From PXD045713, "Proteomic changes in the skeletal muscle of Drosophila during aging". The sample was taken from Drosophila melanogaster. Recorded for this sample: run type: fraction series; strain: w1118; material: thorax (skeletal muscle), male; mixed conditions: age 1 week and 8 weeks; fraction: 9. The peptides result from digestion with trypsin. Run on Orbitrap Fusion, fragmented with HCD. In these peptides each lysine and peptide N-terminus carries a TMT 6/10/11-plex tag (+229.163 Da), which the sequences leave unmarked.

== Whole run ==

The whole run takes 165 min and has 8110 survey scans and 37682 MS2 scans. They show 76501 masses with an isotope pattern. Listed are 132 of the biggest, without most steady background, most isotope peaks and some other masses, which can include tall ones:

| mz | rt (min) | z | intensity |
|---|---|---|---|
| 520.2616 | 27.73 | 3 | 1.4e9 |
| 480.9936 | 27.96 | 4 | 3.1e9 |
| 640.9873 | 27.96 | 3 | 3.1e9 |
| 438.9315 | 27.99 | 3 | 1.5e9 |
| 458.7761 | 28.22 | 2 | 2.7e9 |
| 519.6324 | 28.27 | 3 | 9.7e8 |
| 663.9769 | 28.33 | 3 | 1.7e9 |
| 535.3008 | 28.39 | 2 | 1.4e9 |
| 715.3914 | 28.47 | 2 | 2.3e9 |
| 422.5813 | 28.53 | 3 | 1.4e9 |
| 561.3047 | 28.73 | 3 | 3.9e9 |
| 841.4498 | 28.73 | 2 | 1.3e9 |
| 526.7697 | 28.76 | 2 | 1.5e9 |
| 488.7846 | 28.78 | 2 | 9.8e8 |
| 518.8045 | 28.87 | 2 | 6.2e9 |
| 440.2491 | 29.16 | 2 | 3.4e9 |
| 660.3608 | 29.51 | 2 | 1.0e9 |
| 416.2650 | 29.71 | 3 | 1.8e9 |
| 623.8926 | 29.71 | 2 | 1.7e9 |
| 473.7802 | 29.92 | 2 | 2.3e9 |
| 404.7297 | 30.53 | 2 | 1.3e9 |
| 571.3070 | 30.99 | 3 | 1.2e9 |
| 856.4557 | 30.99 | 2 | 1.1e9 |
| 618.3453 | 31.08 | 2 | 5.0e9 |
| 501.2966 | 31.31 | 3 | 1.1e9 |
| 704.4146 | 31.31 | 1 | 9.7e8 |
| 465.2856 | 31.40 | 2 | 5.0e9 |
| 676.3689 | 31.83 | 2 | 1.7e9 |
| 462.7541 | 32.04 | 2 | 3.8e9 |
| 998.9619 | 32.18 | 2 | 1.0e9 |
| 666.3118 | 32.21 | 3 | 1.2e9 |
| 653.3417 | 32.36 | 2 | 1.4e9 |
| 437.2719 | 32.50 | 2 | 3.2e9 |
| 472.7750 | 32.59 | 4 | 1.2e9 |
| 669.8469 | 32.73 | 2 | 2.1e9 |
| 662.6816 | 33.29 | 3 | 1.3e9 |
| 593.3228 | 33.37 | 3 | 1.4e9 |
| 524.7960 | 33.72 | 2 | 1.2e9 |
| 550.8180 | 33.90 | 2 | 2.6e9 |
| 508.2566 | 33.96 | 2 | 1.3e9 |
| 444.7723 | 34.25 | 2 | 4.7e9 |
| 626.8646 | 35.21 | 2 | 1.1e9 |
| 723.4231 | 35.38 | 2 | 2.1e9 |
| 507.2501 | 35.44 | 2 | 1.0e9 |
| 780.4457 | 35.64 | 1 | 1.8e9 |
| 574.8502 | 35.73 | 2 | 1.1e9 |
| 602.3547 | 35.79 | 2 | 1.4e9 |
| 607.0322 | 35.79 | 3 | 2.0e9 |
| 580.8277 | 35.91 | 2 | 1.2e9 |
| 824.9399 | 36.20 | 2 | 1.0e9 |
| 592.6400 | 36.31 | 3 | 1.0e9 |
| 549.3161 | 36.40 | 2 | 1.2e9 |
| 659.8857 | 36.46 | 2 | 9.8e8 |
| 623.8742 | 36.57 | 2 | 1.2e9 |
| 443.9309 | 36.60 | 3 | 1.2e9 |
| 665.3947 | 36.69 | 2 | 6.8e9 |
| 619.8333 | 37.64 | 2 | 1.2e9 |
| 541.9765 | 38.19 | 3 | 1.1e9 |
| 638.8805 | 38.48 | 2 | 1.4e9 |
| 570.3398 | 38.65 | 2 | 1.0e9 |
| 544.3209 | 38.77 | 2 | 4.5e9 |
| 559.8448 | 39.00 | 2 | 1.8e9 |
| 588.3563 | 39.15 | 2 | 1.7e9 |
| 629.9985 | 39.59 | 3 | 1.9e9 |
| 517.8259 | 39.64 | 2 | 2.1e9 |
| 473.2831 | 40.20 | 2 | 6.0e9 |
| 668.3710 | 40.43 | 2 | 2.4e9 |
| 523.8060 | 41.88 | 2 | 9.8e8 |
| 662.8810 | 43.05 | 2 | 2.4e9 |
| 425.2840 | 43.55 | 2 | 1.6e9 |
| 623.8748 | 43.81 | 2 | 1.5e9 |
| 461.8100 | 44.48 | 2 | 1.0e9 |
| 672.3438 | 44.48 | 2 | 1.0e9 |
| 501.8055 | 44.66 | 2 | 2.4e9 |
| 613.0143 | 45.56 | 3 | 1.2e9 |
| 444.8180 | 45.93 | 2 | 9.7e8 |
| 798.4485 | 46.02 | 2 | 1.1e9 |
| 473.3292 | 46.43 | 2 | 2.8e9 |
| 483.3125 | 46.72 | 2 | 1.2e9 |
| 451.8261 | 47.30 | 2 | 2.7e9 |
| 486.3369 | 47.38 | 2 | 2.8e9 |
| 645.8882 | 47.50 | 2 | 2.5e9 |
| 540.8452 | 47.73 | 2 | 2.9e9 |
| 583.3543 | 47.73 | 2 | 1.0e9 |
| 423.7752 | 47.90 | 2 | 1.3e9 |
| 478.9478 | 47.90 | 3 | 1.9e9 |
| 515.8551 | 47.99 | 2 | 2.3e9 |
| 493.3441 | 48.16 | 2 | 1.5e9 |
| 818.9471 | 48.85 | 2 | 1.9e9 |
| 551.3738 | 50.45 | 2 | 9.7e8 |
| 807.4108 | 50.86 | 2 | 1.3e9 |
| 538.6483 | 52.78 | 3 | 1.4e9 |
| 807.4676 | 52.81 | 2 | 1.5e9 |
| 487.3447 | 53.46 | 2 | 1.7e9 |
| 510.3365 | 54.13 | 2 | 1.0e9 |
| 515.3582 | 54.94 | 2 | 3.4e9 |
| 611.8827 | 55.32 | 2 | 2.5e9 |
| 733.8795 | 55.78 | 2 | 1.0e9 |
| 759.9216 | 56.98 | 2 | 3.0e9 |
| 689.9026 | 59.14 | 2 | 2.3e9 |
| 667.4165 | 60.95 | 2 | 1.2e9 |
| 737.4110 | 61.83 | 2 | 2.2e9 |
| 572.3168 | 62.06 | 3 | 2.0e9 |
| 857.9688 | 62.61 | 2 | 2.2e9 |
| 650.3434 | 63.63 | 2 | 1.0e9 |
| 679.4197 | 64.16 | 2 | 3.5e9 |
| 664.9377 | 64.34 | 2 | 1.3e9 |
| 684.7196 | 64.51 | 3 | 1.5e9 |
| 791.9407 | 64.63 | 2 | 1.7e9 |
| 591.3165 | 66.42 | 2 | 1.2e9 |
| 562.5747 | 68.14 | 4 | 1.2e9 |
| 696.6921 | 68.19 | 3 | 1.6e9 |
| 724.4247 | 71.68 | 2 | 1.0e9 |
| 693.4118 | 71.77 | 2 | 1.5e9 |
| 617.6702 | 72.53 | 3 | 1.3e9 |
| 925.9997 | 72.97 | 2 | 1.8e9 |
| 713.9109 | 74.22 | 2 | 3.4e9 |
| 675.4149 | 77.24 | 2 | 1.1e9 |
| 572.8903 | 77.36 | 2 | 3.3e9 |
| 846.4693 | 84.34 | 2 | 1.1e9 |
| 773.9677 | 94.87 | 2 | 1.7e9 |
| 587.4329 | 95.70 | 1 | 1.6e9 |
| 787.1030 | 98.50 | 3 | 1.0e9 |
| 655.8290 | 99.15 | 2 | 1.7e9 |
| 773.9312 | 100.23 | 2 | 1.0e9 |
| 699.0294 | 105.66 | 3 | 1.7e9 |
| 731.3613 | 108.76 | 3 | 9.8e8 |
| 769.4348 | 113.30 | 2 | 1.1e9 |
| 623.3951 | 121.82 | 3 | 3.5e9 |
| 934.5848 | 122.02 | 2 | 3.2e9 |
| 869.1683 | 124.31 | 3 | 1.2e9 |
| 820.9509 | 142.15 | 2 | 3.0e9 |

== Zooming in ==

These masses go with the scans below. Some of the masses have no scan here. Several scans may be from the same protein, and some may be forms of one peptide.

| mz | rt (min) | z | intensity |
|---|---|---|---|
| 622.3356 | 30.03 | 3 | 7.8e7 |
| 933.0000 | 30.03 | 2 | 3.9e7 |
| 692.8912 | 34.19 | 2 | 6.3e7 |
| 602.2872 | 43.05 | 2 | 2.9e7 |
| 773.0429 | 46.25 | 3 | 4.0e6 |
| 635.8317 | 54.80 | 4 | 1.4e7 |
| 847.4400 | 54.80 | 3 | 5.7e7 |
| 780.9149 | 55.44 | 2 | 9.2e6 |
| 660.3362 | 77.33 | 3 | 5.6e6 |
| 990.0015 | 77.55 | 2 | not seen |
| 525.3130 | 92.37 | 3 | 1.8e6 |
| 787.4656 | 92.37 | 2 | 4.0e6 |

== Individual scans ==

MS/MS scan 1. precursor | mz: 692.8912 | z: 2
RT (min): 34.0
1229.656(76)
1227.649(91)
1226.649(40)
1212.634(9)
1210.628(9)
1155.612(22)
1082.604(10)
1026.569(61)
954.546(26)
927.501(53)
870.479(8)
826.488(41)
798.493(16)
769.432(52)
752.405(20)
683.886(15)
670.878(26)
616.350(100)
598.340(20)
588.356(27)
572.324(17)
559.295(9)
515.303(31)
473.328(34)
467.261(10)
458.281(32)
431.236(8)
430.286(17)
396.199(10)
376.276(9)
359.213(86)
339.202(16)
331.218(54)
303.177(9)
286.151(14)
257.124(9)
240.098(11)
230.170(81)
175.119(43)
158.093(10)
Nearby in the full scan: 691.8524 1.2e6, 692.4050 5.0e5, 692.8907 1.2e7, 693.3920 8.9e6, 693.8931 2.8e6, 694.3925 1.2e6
Fragment matches: 158.093 y1-NH3, 175.119 y1, 230.170 intact tag, 257.124 internal-QQ, 286.151 y2-NH3, 303.177 y2, 331.218 a1, 339.202 internal-PLQ, 359.213 b1, 430.286 a2, 431.236 y3, 458.281 b2, 467.261 internal-PLQQ, 515.303 b3, 559.295 y4, 588.356 a4, 598.340 b4-H2O, 616.350 b4, 683.886 precursor-H2O 2+, 752.405 y6-NH3, 769.432 y6, 798.493 a6, 826.488 b6, 870.479 y7, 927.501 y8, 954.546 b7, 1026.569 y9, 1082.604 b8
Hits:
* EVGTPLQQQR, probability 0.99

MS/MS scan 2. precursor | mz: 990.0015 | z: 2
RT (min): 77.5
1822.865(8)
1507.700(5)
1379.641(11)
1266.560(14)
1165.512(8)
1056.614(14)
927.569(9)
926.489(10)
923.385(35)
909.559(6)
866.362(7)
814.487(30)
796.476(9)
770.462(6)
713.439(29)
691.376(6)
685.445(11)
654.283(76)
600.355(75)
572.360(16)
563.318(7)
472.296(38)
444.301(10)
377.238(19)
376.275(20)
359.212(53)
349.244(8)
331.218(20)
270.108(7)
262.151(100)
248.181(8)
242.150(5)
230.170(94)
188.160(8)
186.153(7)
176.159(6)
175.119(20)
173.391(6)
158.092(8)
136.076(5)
Fragment matches: 136.076 immonium Y, 158.092 y1-NH3, 175.119 y1, 230.170 intact tag, 242.150 internal-LQ, 262.151 y2, 270.108 internal-GPD, 331.218 a1, 359.212 b1, 444.301 a2, 472.296 b2, 572.360 a3, 600.355 b3, 654.283 y6, 685.445 a4, 713.439 b4, 796.476 b5-H2O, 814.487 b5, 866.362 y8, 909.559 b6-H2O, 923.385 y9, 927.569 b6, 1056.614 b7, 1165.512 y11, 1266.560 y12, 1379.641 y13, 1507.700 y14
Hits:
* ELQITLEGPDYGGDSR, probability 0.99

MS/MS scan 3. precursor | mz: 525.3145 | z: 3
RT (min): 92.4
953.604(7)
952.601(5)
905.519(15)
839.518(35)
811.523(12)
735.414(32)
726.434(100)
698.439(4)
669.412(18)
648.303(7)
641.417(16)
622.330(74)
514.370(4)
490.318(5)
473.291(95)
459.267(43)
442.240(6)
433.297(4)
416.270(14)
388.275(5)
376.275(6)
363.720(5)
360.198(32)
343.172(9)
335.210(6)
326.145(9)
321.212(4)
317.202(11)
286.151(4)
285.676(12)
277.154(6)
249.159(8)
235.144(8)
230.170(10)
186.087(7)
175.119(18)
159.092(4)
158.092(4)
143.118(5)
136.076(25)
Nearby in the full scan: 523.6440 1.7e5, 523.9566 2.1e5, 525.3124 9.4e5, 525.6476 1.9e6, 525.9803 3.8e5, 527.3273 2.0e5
Fragment matches: 136.076 immonium Y, 158.092 y1-NH3, 175.119 y1, 186.087 internal-GQ, 230.170 intact tag, 249.159 internal-LY-CO, 277.154 internal-LY, 286.151 y2-NH3, 317.202 b1, 343.172 y3-NH3, 360.198 y3, 388.275 a2, 416.270 b2, 442.240 y4-NH3, 459.267 y4, 473.291 b3, 622.330 y5, 641.417 a5, 669.412 b5, 698.439 a6, 726.434 b6, 735.414 y6, 811.523 a7, 839.518 b7, 905.519 y8, 952.601 b8, 953.604 b8 isotope
Hits:
* SVGPVGLLYVGQR, probability 0.99

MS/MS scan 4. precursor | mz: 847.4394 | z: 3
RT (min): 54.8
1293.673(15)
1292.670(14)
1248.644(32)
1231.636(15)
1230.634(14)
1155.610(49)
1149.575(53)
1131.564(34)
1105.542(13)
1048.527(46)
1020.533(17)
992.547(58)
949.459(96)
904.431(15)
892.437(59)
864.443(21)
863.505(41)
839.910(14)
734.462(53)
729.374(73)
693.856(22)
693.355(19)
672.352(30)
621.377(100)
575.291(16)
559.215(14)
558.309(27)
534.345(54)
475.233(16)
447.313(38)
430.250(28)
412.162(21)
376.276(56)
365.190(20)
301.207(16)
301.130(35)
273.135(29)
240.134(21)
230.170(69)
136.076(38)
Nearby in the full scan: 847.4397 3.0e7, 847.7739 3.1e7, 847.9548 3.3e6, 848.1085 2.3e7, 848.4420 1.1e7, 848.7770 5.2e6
Fragment matches: 136.076 immonium Y, 230.170 intact tag, 273.135 internal-HY-CO, 301.130 internal-HY, 301.207 b1, 376.276 y1, 430.250 b2, 447.313 y2, 534.345 y3, 558.309 b3, 559.215 internal-HYEE, 621.377 y4, 672.352 b4, 693.355 b11 2+, 693.856 b11 2+ isotope, 729.374 b5, 734.462 y5, 863.505 y6, 864.443 a6, 892.437 b6, 949.459 b7, 992.547 y7, 1020.533 a8, 1048.527 b8, 1131.564 b9-H2O, 1149.575 b9, 1155.610 y8, 1230.634 b10-H2O, 1231.636 b10-H2O isotope, 1248.644 b10, 1292.670 y9, 1293.673 y9 isotope
Hits:
* AEQNGYGVTVHYEELSSAK, probability 0.99

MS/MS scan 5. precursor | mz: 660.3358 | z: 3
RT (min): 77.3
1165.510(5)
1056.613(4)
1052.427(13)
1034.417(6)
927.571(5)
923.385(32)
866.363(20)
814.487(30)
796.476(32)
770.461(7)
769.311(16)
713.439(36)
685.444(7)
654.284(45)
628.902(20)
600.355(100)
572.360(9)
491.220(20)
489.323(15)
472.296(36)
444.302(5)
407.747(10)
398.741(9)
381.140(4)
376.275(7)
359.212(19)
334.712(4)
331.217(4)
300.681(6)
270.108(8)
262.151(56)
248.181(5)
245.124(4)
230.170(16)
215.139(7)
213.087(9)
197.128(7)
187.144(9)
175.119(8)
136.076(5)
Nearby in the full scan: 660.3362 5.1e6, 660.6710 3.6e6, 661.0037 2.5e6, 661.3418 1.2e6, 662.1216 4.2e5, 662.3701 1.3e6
Same neutral mass as scan 2, at another charge and at about the same time. Recurring here: that scan's b6, b7, y1, y2, y6, y8, y9 and y11.
Fragment matches: 136.076 immonium Y, 175.119 y1, 187.144 internal-IT-CO, 197.128 internal-IT-H2O, 213.087 internal-PD, 215.139 internal-IT, 230.170 intact tag, 245.124 y2-NH3, 262.151 y2, 270.108 internal-GPD, 331.217 a1, 359.212 b1, 444.302 a2, 472.296 b2, 491.220 y5, 572.360 a3, 600.355 b3, 654.284 y6, 685.444 a4, 713.439 b4, 769.311 y7, 796.476 b5-H2O, 814.487 b5, 866.363 y8, 923.385 y9, 927.571 b6, 1034.417 y10-H2O, 1052.427 y10, 1056.613 b7, 1165.510 y11
Hits:
* ELQITLEGPDYGGDSR, probability 0.99

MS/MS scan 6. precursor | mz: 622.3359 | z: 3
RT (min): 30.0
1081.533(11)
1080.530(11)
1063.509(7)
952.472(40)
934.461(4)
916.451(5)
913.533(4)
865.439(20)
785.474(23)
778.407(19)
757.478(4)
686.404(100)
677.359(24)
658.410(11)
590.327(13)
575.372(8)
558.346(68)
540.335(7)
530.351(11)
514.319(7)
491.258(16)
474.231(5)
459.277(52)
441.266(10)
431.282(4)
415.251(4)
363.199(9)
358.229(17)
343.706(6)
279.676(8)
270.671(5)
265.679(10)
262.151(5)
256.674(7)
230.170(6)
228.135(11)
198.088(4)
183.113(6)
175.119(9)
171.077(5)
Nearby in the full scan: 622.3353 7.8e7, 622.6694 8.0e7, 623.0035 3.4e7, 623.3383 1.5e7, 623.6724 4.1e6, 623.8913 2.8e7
Fragment matches: 175.119 y1, 228.135 internal-VQ, 230.170 intact tag, 262.151 y2, 358.229 b1, 363.199 y3, 431.282 a2, 441.266 b2-H2O, 459.277 b2, 474.231 y4-NH3, 491.258 y4, 530.351 a3, 540.335 b3-H2O, 558.346 b3, 590.327 y5, 658.410 a4, 677.359 y6, 686.404 b4, 757.478 a5, 778.407 y7, 785.474 b5, 865.439 y8, 913.533 b6, 934.461 y9-H2O, 952.472 y9, 1063.509 y10-NH3, 1080.530 y10, 1081.533 y10 isotope
Hits:
* QTVQVQSSTSVQTSR, probability 0.99

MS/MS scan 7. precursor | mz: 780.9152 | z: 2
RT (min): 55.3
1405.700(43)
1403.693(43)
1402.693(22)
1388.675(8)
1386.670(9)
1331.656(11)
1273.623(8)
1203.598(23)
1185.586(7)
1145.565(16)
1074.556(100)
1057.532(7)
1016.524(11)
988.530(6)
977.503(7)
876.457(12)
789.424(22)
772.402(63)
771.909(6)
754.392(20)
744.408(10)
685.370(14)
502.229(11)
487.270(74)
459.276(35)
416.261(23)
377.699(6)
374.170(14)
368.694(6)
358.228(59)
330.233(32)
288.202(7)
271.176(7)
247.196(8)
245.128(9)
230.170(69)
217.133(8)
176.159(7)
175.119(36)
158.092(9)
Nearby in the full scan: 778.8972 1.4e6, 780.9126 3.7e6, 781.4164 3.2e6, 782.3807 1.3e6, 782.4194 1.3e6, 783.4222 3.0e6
Fragment matches: 158.092 y1-NH3, 175.119 y1, 217.133 internal-PF-CO, 230.170 intact tag, 245.128 internal-PF, 271.176 y2-NH3, 288.202 y2, 330.233 a1, 358.228 b1, 374.170 internal-PFE, 416.261 y3, 459.276 a2, 487.270 b2, 502.229 internal-PFEQ, 685.370 b4, 744.408 a5, 754.392 b5-H2O, 771.909 precursor-H2O 2+, 772.402 b5, 789.424 y6, 876.457 y7, 977.503 y8, 988.530 a7, 1016.524 b7, 1057.532 y9-NH3, 1074.556 y9, 1145.565 b8, 1185.586 y10-H2O, 1203.598 y10, 1273.623 b9
Hits:
* QEPTSPFEQLR, probability 0.99

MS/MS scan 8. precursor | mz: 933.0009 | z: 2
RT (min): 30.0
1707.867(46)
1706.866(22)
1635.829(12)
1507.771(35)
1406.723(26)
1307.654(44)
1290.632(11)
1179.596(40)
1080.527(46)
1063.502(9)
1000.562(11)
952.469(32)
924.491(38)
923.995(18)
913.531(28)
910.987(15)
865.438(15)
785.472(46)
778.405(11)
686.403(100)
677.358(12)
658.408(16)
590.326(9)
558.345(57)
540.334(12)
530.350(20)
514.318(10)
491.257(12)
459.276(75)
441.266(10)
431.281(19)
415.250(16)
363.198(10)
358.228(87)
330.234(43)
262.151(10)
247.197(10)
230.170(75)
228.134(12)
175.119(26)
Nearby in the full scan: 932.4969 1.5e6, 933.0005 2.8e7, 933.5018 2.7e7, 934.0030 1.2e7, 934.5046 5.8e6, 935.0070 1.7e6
The same neutral mass as scan 6, at another charge and at about the same time. Shared peaks include that scan's y3, y4, y5, y6, y7, y8, y9 and y10.
Fragment matches: 175.119 y1, 228.134 internal-VQ, 230.170 intact tag, 262.151 y2, 330.234 a1, 358.228 b1, 363.198 y3, 431.281 a2, 441.266 b2-H2O, 459.276 b2, 491.257 y4, 530.350 a3, 540.334 b3-H2O, 558.345 b3, 590.326 y5, 658.408 a4, 677.358 y6, 686.403 b4, 778.405 y7, 785.472 b5, 865.438 y8, 913.531 b6, 923.995 precursor-H2O 2+, 924.491 precursor-NH3 2+, 952.469 y9, 1000.562 b7, 1063.502 y10-NH3, 1080.527 y10, 1179.596 y11, 1290.632 y12-NH3, 1307.654 y12, 1406.723 y13, 1507.771 y14
Hits:
* QTVQVQSSTSVQTSR, probability 0.99

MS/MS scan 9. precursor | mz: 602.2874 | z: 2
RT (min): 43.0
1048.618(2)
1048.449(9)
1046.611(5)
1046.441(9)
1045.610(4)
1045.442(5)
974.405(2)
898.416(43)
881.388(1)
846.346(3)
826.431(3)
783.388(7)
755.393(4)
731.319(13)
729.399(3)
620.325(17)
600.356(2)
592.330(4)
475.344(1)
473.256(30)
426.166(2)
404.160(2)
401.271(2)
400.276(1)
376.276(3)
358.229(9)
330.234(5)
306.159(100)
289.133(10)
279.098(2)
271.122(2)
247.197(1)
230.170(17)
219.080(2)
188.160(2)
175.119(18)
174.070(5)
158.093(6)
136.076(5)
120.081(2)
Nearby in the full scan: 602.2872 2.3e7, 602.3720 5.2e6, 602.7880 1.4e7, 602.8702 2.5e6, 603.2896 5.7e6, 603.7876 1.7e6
Fragment matches: 120.081 immonium F, 136.076 immonium Y, 158.093 y1-NH3, 175.119 y1, 230.170 intact tag, 279.098 internal-YD, 289.133 y2-NH3, 306.159 y2, 330.234 a1, 358.229 b1, 404.160 y3-NH3, 426.166 internal-DFY, 473.256 b2, 592.330 a3, 620.325 b3, 731.319 y5, 755.393 a4, 783.388 b4, 846.346 y6, 881.388 b5-NH3, 898.416 b5
Hits:
* QDFYDMR, probability 0.99

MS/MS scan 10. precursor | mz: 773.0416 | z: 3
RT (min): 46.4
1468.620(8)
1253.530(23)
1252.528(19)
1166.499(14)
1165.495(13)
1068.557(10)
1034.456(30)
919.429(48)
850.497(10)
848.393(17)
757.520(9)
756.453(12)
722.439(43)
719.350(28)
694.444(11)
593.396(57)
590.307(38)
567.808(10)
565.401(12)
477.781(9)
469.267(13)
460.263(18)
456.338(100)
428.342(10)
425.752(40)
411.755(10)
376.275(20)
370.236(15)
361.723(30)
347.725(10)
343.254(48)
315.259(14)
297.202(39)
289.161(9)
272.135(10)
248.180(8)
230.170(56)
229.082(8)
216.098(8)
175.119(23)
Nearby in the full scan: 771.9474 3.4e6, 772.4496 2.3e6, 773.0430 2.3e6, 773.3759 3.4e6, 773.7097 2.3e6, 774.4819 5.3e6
Fragment matches: 175.119 y1, 216.098 internal-QS, 230.170 intact tag, 272.135 y2-NH3, 289.161 y2, 297.202 b3 2+, 315.259 a1, 343.254 b1, 361.723 b4 2+, 425.752 b5 2+, 428.342 a2, 456.338 b2, 460.263 b6-H2O 2+, 469.267 b6 2+, 565.401 a3, 567.808 b8-H2O 2+, 590.307 y5, 593.396 b3, 694.444 a4, 719.350 y6, 722.439 b4, 848.393 y7, 850.497 b5, 919.429 y8, 1034.456 y9, 1165.495 y10, 1166.499 y10 isotope, 1252.528 y11, 1253.530 y11 isotope
Hits:
* LIHEQSQSMDAEEGMINR, probability 0.99

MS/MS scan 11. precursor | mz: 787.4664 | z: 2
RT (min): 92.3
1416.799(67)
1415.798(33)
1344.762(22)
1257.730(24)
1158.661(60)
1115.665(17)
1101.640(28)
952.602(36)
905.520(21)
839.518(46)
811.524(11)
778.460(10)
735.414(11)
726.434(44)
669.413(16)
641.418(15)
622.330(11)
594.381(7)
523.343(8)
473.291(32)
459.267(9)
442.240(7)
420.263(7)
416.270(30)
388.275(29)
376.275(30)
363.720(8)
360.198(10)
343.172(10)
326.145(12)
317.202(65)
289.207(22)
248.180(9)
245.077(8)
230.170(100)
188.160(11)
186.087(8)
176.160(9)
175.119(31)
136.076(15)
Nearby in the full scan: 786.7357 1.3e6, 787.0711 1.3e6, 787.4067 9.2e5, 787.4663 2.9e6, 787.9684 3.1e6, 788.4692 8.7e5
The same neutral mass as scan 3, in a different charge state and at about the same time. The peaks in common include that scan's b7, b8, y1, y3, y4, y5, y6 and y8.
Fragment matches: 136.076 immonium Y, 175.119 y1, 186.087 internal-GQ, 230.170 intact tag, 289.207 a1, 317.202 b1, 343.172 y3-NH3, 360.198 y3, 388.275 a2, 416.270 b2, 442.240 y4-NH3, 459.267 y4, 473.291 b3, 622.330 y5, 641.418 a5, 669.413 b5, 726.434 b6, 735.414 y6, 778.460 precursor-H2O 2+, 811.524 a7, 839.518 b7, 905.520 y8, 952.602 b8, 1101.640 y10, 1115.665 b9, 1158.661 y11, 1257.730 y12
Hits:
* SVGPVGLLYVGQR, probability 0.99

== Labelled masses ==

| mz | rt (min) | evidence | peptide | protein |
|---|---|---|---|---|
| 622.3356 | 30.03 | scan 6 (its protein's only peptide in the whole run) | QTVQVQSSTSVQTSR | dokb (rests on one peptide) |
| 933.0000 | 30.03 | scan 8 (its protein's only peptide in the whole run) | QTVQVQSSTSVQTSR | dokb (rests on one peptide) |
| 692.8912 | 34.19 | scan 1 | EVGTPLQQQR | Egm |
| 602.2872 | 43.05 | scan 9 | QDFYDMR | Ugt302C1 |
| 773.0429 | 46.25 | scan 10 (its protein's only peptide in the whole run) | LIHEQSQSMDAEEGMINR | Cul2 (rests on one peptide) |
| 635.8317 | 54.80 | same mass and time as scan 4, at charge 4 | AEQNGYGVTVHYEELSSAK | Ugt302C1 |
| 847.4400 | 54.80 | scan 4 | AEQNGYGVTVHYEELSSAK | Ugt302C1 |
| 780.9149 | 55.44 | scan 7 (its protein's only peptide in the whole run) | QEPTSPFEQLR | Cp190 (rests on one peptide) |
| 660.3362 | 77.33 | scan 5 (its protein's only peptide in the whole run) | ELQITLEGPDYGGDSR | Fit2 (rests on one peptide) |
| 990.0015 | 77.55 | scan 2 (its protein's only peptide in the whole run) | ELQITLEGPDYGGDSR | Fit2 (rests on one peptide) |
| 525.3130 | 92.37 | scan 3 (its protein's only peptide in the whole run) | SVGPVGLLYVGQR | Ntan1 (rests on one peptide) |
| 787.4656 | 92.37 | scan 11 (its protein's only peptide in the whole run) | SVGPVGLLYVGQR | Ntan1 (rests on one peptide) |

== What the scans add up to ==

- Scans 4 and 9: 2 peptides of GM04645p (Ugt302C1, Q9VGT3). These scans cover residues 232-238 and 396-414 of its 528 residues.